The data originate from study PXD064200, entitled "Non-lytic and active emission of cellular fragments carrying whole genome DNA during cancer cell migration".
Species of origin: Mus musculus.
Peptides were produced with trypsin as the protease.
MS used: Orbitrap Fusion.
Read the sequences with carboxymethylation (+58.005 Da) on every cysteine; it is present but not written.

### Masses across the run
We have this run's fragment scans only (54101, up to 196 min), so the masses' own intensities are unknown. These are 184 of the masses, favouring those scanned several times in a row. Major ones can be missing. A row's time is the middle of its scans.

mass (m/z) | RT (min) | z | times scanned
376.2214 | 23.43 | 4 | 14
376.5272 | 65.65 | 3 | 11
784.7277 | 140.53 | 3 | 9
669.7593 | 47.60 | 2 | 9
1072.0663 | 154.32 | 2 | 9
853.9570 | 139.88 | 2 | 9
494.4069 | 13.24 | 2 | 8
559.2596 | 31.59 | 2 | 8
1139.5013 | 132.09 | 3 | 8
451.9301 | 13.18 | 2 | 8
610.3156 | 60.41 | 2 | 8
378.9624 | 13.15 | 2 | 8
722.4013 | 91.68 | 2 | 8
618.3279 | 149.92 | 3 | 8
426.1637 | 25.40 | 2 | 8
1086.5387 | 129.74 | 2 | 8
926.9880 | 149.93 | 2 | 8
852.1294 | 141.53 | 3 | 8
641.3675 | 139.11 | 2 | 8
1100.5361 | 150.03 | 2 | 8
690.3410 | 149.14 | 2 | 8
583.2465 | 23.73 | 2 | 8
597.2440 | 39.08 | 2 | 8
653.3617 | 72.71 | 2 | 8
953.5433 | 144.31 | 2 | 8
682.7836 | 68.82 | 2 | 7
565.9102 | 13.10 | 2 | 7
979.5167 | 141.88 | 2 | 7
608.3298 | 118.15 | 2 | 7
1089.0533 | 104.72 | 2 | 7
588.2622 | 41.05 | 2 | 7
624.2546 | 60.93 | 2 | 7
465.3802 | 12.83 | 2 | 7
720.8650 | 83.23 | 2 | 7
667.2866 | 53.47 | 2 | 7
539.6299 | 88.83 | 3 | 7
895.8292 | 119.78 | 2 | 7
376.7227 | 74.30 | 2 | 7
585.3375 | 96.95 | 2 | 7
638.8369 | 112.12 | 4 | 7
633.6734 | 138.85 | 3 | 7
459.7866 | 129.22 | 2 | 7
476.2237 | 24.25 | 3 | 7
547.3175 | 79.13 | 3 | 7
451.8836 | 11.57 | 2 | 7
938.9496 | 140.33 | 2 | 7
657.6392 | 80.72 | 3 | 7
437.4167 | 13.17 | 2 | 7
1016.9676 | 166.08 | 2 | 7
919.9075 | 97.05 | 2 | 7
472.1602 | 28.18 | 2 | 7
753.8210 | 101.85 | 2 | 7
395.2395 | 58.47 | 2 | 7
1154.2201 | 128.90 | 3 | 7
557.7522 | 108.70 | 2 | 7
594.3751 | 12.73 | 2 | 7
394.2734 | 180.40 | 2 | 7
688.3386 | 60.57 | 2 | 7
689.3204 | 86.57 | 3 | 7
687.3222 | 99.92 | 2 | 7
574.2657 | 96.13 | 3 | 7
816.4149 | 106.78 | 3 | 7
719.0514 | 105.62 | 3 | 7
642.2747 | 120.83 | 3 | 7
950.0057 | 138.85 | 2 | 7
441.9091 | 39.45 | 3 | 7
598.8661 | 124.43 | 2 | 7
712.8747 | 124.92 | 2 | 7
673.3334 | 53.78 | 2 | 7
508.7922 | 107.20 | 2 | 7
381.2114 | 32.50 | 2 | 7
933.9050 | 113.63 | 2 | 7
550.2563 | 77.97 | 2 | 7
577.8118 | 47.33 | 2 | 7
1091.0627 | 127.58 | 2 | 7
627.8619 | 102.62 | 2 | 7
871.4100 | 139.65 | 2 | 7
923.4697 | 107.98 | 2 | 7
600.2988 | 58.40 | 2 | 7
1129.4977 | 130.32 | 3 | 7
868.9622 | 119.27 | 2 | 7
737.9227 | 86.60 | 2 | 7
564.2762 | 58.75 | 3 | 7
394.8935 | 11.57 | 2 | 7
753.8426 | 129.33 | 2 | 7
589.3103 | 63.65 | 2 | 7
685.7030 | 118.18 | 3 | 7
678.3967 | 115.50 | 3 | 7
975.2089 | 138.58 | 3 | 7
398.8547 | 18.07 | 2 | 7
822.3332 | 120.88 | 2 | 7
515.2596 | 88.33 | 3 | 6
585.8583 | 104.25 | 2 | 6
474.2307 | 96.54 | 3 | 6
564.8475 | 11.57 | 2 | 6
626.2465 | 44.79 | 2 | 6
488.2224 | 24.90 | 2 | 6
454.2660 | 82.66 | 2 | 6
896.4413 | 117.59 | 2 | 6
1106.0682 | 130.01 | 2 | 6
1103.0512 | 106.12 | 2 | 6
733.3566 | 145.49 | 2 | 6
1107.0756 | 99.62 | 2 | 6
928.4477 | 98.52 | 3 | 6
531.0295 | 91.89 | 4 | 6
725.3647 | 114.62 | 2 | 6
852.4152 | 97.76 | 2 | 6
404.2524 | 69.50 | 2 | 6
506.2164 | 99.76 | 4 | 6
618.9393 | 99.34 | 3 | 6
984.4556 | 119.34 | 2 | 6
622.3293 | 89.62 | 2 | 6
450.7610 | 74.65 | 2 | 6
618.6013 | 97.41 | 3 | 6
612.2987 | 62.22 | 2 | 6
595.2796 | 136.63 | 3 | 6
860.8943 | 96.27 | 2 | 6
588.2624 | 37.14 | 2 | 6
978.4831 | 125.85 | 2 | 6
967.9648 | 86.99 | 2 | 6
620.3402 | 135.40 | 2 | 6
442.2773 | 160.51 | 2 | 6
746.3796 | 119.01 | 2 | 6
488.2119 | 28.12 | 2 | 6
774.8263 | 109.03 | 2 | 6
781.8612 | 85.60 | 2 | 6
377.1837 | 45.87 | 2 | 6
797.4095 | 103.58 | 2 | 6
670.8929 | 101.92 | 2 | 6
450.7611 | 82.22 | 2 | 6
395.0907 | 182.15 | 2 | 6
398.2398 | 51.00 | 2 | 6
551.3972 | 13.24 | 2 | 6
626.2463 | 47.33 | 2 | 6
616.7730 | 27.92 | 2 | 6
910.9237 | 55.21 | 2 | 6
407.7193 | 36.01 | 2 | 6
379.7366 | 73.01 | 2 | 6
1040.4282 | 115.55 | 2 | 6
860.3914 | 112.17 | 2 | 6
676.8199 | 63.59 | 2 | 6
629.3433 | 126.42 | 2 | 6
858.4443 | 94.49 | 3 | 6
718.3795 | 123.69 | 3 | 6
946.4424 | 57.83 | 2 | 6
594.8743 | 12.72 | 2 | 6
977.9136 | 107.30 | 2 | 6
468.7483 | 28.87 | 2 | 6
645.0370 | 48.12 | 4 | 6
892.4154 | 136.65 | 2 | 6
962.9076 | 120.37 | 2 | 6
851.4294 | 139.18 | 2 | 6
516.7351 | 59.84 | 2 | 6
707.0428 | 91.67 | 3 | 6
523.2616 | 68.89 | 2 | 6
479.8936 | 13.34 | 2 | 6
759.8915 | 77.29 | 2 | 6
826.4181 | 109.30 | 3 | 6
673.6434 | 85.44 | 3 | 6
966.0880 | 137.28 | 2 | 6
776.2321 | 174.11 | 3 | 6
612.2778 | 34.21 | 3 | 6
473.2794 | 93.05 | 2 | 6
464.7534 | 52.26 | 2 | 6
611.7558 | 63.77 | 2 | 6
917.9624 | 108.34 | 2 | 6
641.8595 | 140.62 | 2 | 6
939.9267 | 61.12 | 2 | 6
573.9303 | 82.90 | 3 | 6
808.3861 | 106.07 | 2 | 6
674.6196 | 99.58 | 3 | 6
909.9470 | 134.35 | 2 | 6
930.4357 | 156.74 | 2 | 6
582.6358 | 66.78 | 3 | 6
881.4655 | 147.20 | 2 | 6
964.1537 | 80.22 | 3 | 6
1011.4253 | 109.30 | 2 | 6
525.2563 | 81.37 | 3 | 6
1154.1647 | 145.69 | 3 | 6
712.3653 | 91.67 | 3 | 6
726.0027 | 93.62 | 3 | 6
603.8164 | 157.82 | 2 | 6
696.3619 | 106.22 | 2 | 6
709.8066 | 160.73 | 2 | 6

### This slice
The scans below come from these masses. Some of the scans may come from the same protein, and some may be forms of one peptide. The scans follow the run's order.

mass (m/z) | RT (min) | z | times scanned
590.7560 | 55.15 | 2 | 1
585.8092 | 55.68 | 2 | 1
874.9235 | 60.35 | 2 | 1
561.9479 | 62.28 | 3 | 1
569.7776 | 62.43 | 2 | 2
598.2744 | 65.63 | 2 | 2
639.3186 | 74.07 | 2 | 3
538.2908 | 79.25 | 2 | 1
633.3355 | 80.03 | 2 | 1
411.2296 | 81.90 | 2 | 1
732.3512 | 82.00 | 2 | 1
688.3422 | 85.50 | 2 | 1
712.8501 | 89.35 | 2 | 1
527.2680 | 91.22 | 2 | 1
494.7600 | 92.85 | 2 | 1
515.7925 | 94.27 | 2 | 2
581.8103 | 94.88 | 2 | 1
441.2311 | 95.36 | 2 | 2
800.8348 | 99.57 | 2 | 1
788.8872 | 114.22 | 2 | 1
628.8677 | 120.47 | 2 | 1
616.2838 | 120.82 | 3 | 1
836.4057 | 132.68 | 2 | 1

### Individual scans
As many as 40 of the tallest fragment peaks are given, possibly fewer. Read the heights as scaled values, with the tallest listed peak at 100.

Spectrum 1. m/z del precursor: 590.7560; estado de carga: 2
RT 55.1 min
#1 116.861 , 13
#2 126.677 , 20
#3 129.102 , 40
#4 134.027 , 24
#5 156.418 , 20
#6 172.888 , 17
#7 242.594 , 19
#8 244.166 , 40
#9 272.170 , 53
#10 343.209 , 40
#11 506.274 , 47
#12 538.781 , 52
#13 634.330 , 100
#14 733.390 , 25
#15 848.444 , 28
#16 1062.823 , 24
Rank 1: CGDNVQYAPR
P(correct): 99%
Peak identities:
ion	m/z
a1	134.027
y2	272.170
y3	343.209
y4	506.274
y5	634.330
y6	733.390

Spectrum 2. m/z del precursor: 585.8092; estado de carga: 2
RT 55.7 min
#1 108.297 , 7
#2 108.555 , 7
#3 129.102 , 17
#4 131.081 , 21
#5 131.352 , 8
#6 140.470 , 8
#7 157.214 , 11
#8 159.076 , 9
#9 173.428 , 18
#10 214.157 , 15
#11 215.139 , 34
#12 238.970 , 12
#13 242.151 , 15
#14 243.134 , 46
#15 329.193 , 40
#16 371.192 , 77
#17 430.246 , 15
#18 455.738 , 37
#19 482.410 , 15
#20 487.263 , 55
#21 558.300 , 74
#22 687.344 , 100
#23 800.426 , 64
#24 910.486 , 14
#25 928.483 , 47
Rank 1: IEQIEAGTPGR
P(correct): 99%
Peak identities:
ion	m/z
int. GT-CO	131.081
int. GT	159.076
int. QI-CO	214.157
a2	215.139
int. QI	242.151
b2	243.134
y3	329.193
b3	371.192
y4	430.246
y9-H2O 2+	455.738
y5	487.263
y6	558.300
y7	687.344
y8	800.426
y9	928.483

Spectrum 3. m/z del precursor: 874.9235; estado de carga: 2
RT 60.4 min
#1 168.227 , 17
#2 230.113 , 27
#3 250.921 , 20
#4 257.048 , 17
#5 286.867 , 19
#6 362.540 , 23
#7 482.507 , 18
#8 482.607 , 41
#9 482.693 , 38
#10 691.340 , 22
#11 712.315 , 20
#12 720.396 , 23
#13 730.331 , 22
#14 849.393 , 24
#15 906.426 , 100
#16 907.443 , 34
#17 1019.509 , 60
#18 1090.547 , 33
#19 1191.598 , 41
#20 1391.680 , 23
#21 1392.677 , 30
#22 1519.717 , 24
Rank 1: TQQAETALGSATADTQR
P(correct): 99%
Peak identities:
ion	m/z
b2	230.113
y6	691.340
b7-H2O	712.315
b7	730.331
y8	849.393
y9	906.426
y10	1019.509
y11	1090.547
y12	1191.598
y14	1391.680
y14 13C	1392.677
y15	1519.717

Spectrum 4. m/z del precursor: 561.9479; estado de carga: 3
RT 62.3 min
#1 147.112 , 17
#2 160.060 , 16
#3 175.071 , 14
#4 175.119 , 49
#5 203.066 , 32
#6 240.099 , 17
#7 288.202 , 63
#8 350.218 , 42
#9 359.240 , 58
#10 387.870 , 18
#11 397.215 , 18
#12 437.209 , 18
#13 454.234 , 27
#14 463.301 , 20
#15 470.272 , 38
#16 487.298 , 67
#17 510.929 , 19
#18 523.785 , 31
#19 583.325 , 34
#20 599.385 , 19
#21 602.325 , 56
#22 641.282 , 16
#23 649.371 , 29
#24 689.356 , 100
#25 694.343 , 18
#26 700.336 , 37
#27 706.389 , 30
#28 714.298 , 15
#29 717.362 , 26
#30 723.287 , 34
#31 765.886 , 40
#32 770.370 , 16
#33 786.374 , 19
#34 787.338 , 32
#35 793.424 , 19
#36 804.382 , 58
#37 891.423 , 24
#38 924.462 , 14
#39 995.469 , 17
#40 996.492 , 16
Rank 1: VIHLGEGSSDSDQAIR
P(correct): 99%
Peak identities:
ion	m/z
int. SS	175.071
y1	175.119
int. SD	203.066
y2	288.202
b3	350.218
y3	359.240
b8 2+	397.215
y8-H2O 2+	437.209
b4	463.301
y4-NH3	470.272
y4	487.298
y5	602.325
b6	649.371
y6	689.356
b7	706.389
y7-H2O	786.374
b8	793.424
y7	804.382
y8	891.423
b10	995.469

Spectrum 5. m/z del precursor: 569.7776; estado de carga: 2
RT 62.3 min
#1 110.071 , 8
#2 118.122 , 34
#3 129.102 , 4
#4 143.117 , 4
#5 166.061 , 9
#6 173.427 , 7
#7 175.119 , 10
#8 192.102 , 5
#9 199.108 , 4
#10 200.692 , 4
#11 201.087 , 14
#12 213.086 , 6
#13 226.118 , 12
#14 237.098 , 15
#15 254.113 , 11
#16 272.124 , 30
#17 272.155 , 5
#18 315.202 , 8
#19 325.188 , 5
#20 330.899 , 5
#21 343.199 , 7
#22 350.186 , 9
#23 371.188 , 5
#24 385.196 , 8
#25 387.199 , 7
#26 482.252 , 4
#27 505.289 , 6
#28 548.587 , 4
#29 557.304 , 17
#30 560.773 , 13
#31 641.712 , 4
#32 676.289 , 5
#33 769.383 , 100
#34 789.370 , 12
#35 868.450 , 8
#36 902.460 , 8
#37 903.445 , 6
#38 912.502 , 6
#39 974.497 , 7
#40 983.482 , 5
Rank 1: [+27.9949]-HALLEEENR
P(correct): 85%
Peak identities:
ion	m/z
immonium H	110.071
b1	166.061
y1	175.119
b2	237.098
b3	350.186
prec-H2O 2+	560.773
y5	676.289
y6	789.370
y7	902.460

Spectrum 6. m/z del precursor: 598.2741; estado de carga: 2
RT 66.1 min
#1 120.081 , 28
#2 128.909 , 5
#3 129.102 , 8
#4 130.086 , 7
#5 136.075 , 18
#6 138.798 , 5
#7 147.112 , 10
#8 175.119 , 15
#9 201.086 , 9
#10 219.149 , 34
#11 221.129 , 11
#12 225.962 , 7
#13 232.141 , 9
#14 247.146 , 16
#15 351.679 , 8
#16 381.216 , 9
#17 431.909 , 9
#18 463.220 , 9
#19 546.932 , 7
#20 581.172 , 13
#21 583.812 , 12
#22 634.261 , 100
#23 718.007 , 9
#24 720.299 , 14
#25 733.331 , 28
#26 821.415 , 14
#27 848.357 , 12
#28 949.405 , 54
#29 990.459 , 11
Rank 1: VFTDVPSNCR
P(correct): 99%
Peak identities:
ion	m/z
immonium F	120.081
y1	175.119
a2	219.149
b2	247.146
b4	463.220
y5	634.261
y6	733.331
y7	848.357
y8	949.405

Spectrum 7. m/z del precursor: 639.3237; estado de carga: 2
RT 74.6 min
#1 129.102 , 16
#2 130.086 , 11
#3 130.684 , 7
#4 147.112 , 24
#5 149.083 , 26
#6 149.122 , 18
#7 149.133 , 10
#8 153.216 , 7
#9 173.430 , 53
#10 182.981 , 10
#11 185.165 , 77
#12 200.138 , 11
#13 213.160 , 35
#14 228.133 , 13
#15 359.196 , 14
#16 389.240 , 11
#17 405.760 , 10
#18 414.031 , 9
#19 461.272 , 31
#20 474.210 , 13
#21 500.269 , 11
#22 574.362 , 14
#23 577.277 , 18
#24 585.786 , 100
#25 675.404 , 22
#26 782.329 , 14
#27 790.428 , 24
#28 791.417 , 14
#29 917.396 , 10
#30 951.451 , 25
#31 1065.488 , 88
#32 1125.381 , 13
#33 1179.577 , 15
Rank 1: VLNCDTISQVK
P(correct): 99%
Peak identities:
ion	m/z
y1-H2O	129.102
y1-NH3	130.086
y1	147.112
a2	185.165
int. LN-CO	200.138
b2	213.160
int. LN	228.133
y4	461.272
y5	574.362
y6	675.404
y7	790.428
y8	951.451
y9	1065.488

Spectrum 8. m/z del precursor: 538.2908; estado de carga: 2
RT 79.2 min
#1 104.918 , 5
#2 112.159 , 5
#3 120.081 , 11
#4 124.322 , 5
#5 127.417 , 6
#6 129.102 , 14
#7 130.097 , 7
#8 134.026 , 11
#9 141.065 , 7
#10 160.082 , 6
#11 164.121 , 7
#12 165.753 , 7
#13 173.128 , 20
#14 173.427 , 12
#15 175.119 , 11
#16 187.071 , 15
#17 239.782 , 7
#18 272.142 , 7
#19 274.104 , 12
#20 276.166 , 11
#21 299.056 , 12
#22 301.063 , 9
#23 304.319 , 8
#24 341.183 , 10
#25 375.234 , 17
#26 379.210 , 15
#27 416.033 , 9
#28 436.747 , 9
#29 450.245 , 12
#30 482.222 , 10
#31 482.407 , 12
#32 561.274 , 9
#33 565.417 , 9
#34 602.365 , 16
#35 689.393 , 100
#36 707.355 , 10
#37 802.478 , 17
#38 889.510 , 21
Rank 1: ADSLSNLVTR
P(correct): 99%
Peak identities:
ion	m/z
y1	175.119
b2	187.071
b3	274.104
y2	276.166
y3	375.234
y8-NH3 2+	436.747
y5	602.365
y6	689.393
y7	802.478
y8	889.510

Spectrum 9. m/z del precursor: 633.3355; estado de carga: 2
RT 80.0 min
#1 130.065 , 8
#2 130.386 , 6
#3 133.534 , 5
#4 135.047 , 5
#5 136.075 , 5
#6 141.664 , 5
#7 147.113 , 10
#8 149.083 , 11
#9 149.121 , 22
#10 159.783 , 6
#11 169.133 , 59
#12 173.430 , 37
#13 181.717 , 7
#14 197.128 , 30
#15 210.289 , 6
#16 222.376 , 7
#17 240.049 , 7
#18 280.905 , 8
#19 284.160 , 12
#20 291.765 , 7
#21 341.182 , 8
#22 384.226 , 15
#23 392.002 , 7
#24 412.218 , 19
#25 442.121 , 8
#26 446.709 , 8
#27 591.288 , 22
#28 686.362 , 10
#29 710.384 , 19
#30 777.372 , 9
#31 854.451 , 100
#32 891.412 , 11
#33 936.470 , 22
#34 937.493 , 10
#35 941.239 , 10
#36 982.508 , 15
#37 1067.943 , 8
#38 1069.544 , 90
Rank 1: PVSGAPAPWVER
P(correct): 85%
Peak identities:
ion	m/z
a2	169.133
b2	197.128
b3	284.160
b4	341.182
a5	384.226
b5	412.218
y5	686.362
y7	854.451
y9	982.508
y10	1069.544

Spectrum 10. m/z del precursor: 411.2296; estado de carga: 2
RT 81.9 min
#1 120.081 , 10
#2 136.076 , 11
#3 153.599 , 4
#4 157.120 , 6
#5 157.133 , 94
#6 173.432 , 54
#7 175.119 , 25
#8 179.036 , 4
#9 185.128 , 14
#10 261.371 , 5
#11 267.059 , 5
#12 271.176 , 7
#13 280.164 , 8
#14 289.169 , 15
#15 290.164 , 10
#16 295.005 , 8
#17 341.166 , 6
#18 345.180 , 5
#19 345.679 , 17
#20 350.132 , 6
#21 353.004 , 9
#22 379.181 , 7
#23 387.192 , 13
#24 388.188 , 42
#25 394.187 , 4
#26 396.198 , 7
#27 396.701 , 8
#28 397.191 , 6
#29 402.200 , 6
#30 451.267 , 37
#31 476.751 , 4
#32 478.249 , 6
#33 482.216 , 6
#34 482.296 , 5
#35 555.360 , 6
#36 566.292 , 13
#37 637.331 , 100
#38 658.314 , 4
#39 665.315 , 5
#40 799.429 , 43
Rank 1: ALADYIR
P(correct): 35%
Other possibilities: AIADYLR (35%)
Peak identities, taking the likeliest candidate:
ion	m/z
immonium Y	136.076
a2	157.133
y1	175.119
b2	185.128
y2-NH3	271.176
int. ADY	350.132
y3	451.267
y4	566.292
y5	637.331

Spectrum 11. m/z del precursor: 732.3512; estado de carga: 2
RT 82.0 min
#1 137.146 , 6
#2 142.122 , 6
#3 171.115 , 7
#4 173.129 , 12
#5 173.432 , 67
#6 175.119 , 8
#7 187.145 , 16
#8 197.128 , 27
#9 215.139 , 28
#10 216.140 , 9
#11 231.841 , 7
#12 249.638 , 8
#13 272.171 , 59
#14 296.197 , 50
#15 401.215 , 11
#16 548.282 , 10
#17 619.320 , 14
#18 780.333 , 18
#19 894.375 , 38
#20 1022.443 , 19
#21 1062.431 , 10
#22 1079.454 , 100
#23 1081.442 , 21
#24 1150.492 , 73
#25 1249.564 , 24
Rank 1: ITVAGQNCAFEPR
P(correct): 99%
Peak identities:
ion	m/z
y1	175.119
a2	187.145
b2-H2O	197.128
b2	215.139
y2	272.171
b3-H2O	296.197
y3	401.215
y4	548.282
y5	619.320
y6	780.333
y7	894.375
y8	1022.443
y9-NH3	1062.431
y9	1079.454
y10	1150.492
y11	1249.564

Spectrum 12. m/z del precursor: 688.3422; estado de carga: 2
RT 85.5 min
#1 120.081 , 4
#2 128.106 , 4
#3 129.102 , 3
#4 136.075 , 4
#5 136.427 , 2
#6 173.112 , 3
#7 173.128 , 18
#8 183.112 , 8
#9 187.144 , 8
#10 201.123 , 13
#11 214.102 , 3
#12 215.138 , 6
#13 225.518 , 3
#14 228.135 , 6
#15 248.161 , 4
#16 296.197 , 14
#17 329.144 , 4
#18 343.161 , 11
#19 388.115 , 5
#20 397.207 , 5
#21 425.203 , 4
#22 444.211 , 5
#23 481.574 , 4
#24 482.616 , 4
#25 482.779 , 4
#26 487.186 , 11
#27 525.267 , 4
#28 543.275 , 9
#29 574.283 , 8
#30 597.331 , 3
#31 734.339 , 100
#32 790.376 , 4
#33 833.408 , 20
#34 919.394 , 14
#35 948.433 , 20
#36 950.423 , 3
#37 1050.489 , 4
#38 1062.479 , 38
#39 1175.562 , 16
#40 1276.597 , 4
Rank 1: VTLNDVPCEVTK
P(correct): 99%
Peak identities:
ion	m/z
y1-H2O	129.102
a2	173.128
b2-H2O	183.112
int. TL-CO	187.144
b2	201.123
int. TL	215.138
int. LN	228.135
y2	248.161
b3-H2O	296.197
int. NDV	329.144
int. LND	343.161
int. PCE	388.115
int. TLND	444.211
int. VPCE	487.186
b5-H2O	525.267
b5	543.275
y6	734.339
y7	833.408
y8	948.433
y9	1062.479
y10	1175.562
y11	1276.597

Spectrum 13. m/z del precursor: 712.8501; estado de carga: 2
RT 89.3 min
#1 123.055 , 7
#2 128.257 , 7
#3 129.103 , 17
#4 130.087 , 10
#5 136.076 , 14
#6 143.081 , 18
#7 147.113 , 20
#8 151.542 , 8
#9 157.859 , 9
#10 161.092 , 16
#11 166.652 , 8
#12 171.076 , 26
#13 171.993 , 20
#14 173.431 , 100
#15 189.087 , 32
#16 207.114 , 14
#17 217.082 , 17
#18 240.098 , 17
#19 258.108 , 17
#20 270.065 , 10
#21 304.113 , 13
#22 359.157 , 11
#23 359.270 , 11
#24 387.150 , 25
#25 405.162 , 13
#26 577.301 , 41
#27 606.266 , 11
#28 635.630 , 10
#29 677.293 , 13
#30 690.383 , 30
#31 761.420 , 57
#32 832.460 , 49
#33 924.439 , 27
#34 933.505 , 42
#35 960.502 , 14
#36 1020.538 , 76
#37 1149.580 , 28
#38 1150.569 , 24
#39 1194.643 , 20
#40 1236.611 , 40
Rank 1: STSESTAALGCLVK
P(correct): 99%
Peak identities:
ion	m/z
y1-H2O	129.103
y1-NH3	130.087
int. AA	143.081
y1	147.113
a2	161.092
b2-H2O	171.076
b2	189.087
int. SE	217.082
b3-H2O	258.108
int. SES	304.113
b4-H2O	387.150
b4	405.162
y5	577.301
y6	690.383
y7	761.420
y8	832.460
y9	933.505
y10	1020.538
y11	1149.580
y12	1236.611

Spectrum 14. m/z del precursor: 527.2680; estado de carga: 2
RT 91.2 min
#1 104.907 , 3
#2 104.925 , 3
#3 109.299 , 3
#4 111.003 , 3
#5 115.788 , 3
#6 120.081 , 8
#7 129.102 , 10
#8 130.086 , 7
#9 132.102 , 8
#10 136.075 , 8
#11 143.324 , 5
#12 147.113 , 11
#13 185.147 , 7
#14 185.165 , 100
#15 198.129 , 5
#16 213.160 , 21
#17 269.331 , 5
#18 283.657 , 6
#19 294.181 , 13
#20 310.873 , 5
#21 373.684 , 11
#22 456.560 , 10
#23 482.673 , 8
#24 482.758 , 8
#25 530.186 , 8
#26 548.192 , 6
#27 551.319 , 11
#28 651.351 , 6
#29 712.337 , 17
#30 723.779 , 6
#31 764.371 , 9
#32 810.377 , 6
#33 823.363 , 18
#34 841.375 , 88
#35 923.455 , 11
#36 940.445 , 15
Rank 1: LVECGSLFK
P(correct): 99%
Peak identities:
ion	m/z
immonium F	120.081
y1-H2O	129.102
y1-NH3	130.086
y1	147.113
a2	185.165
b2	213.160
y2	294.181
y5	551.319
y6	712.337
y7-H2O	823.363
y7	841.375
y8	940.445

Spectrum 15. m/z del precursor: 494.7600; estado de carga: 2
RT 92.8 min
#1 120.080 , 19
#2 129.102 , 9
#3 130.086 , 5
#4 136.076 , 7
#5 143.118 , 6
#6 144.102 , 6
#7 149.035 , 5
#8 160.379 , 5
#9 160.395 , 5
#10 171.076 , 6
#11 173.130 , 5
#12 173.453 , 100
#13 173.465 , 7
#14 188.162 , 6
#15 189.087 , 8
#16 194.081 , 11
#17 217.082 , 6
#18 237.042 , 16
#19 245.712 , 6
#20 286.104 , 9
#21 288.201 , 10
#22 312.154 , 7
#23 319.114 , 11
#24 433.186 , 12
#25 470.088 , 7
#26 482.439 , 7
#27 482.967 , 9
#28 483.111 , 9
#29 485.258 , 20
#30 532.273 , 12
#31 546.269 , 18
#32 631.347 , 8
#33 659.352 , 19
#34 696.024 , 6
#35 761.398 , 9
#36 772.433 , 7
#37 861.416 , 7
Rank 1: DTLILPCR
P(correct): 98%
Peak identities:
ion	m/z
a2	189.087
b2	217.082
b3-H2O	312.154
y3	433.186
y4	546.269
y5	659.352
y6	772.433

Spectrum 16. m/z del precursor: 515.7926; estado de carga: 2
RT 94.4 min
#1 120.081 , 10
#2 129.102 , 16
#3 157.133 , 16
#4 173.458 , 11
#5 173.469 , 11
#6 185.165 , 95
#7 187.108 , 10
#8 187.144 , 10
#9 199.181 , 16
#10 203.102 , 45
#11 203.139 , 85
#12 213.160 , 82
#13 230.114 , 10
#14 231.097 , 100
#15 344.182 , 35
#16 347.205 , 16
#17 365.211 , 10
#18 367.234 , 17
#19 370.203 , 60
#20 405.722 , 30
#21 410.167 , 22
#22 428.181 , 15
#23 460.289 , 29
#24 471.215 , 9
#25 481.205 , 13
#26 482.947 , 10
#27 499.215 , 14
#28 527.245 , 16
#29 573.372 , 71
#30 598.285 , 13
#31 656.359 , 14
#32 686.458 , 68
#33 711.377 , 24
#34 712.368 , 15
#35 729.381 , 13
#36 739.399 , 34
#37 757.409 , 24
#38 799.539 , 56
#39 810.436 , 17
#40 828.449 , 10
Rank 1: unidentified
Seems to contain ions of: TEIIILATR, 2+, precursor 515.32. Ions: b2 231.097, b3 344.182, y3 347.205, y4 460.289, y5 573.372, y6 686.458, y7 799.539

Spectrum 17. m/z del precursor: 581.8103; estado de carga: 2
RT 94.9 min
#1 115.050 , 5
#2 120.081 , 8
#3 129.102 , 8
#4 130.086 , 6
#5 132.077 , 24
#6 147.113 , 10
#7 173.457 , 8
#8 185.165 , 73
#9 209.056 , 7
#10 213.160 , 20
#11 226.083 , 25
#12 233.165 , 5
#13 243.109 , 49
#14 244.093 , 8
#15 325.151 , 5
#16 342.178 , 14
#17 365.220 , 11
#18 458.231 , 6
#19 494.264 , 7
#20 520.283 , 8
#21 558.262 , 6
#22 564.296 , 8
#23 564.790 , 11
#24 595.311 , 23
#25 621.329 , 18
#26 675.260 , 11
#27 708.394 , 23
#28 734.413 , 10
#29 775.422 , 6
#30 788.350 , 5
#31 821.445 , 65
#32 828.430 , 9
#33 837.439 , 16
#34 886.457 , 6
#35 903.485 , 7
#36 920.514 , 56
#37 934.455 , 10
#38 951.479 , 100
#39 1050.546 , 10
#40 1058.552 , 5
Rank 1: NQVSLTCLVK
P(correct): 99%
Peak identities:
ion	m/z
y1-H2O	129.102
y1-NH3	130.086
y1	147.113
b2-NH3	226.083
b2	243.109
b3-NH3	325.151
b3	342.178
y4	520.283
y5	621.329
y6	734.413
y7	821.445
y8-NH3	903.485
y8	920.514

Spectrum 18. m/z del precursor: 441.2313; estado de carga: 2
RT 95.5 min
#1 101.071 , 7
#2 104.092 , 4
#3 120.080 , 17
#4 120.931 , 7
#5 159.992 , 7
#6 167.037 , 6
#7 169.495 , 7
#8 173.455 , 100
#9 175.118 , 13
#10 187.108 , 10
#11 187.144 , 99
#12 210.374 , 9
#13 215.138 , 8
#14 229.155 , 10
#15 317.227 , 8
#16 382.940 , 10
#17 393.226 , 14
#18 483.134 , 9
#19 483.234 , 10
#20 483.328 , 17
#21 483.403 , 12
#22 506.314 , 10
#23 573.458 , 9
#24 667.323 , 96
Rank 1: TICLAFR
P(correct): 95%
Peak identities:
ion	m/z
immonium F	120.080
y1	175.118
a2	187.144
b2	215.138
y3	393.226
y4	506.314
y5	667.323

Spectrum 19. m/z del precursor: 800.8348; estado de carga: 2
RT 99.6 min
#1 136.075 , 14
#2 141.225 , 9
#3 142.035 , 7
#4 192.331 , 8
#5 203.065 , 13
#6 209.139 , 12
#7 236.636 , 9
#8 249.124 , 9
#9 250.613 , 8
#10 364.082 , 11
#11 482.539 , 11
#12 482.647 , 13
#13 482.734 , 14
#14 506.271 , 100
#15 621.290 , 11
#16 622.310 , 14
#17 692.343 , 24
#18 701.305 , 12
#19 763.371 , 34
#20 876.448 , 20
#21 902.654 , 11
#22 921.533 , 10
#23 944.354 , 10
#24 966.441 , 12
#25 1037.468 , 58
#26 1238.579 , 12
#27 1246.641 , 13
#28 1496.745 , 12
Rank 1: SDCSLCLAADPAYR
P(correct): 99%
Peak identities:
ion	m/z
immonium Y	136.075
b2	203.065
b3	364.082
y4	506.271
y5	621.290
y6	692.343
y7	763.371
y8	876.448
y9	1037.468

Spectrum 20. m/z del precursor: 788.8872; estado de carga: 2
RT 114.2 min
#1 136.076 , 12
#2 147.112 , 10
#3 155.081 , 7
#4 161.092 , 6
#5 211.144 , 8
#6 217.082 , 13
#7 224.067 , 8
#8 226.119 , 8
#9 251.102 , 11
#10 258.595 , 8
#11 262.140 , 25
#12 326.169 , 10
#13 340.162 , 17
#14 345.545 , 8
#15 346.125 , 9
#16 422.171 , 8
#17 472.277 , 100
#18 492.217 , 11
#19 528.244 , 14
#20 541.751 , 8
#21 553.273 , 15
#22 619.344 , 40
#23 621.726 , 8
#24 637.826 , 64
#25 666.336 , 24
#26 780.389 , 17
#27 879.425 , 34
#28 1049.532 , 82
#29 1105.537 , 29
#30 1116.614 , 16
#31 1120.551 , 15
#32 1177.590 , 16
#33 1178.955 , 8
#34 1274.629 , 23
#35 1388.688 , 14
Rank 1: STGGPGAGLCVFPLDK
P(correct): 99%
Peak identities:
ion	m/z
y1	147.112
int. GP	155.081
a2	161.092
int. PL	211.144
int. PGA	226.119
y2	262.140
int. PLD	326.169
y4	472.277
b7	528.244
y5	619.344
y12 2+	637.826
y13 2+	666.336
y7	879.425
y9	1049.532
y11	1177.590
y14	1388.688

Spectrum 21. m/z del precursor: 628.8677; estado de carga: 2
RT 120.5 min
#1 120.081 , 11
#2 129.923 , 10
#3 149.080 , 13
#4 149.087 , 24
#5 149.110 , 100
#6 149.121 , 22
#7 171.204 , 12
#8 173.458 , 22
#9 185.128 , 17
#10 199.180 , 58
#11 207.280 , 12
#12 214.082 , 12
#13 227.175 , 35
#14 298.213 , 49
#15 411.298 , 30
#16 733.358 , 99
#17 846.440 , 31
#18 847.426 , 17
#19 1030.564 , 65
Rank 1: LLALLPLSCQK
P(correct): 90%
Peak identities:
ion	m/z
int. LA	185.128
a2	199.180
b2	227.175
b3	298.213
b4	411.298
y6	733.358
y7	846.440
y9	1030.564

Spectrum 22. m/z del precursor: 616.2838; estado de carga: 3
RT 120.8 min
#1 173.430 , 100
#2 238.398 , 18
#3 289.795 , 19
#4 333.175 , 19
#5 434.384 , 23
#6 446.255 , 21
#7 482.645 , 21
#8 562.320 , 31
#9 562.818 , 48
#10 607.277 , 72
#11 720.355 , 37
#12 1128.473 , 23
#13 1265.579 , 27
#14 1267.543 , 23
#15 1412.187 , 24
Rank 1: CGILHPGEDFLCLEGK
P(correct): 75%
Other possibilities: CGIIHPGEDFLCLEGK (15%)
Peak identities, taking the likeliest candidate:
ion	m/z
y3	333.175
y4	446.255
y5	607.277
y6	720.355
y11	1265.579

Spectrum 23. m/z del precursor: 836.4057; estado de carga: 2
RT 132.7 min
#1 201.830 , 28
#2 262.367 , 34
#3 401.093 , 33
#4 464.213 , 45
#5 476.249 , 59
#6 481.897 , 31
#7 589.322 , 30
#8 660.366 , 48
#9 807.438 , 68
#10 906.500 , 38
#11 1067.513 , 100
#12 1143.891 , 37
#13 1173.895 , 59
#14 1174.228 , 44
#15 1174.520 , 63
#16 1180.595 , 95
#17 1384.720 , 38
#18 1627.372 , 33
Rank 1: TGEGFLCVFAINNTK
P(correct): 99%
Peak identities:
ion	m/z
y4	476.249
y5	589.322
y6	660.366
y7	807.438
y8	906.500
y9	1067.513
y10	1180.595
y12	1384.720

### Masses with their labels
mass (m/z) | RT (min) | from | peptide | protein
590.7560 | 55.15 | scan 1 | CGDNVQYAPR | Ephb2
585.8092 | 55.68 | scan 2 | IEQIEAGTPGR | Txnrd1
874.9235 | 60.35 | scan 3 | TQQAETALGSATADTQR | Lamc2
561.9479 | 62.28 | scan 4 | VIHLGEGSSDSDQAIR | Fam234a
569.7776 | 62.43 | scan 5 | [+27.9949]-HALLEEENR | Plxnb2
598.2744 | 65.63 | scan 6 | VFTDVPSNCR | Capn5
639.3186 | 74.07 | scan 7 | VLNCDTISQVK | Plxnb2
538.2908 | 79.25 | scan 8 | ADSLSNLVTR | Lamc2
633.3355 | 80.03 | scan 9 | PVSGAPAPWVER | Lamc2
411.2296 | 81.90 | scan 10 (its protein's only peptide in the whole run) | ALADYIR (only a guess) | Erp44 (or a close relative), if the peptide is right (rests on one peptide)
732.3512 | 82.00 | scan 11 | ITVAGQNCAFEPR | Plxnb2
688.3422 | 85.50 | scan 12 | VTLNDVPCEVTK | Plxnb2
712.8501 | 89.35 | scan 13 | STSESTAALGCLVK | Anti-dectin-1 15E2 heavy chain (A0A097PUH2)
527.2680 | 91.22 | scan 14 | LVECGSLFK | Plxnb2
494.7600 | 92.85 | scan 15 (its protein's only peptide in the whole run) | DTLILPCR | Mgrn1 (or a close relative) (rests on one peptide)
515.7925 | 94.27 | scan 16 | not assigned | -
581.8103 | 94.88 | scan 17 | NQVSLTCLVK | Anti-dectin-1 15E2 heavy chain (A0A097PUH2)
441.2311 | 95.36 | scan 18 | TICLAFR | Atp2b1
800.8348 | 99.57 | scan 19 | SDCSLCLAADPAYR | Plxnb2
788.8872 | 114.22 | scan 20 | STGGPGAGLCVFPLDK | Plxnb2
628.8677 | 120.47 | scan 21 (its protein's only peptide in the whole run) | LLALLPLSCQK | Slc5a6 (rests on one peptide)
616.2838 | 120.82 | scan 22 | CGILHPGEDFLCLEGK (I or L uncertain) | Atp2b1 (or a close relative)
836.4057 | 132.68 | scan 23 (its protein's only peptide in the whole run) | TGEGFLCVFAINNTK | Kras (or a close relative) (rests on one peptide)

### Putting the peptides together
- Scans 3, 8 and 9: 3 peptides of Laminin subunit gamma-2 (Lamc2, Q61092). These scans cover residues 370-381, 877-886 and 989-1005 of its 1191 residues.
- Scans 5, 7, 11, 12, 14, 19 and 20: 7 peptides of Plexin-B2 (Plxnb2, B2RXS4). These scans cover residues 109-117, 304-319, 767-780, 841-853, 933-944, 1485-1495 and 1583-1591 of its 1842 residues.
- Scans 13 and 17: 2 peptides of Anti-dectin-1 15E2 heavy chain (A0A097PUH2). These scans cover residues 157-170 and 381-390 of its 469 residues.
- Scans 18 and 22: 2 peptides of Plasma membrane calcium-transporting ATPase 1 (Atp2b1, G5E829). These scans cover residues 647-653 and 722-737 of its 1220 residues. 1 of the peptides could also come from a close relative.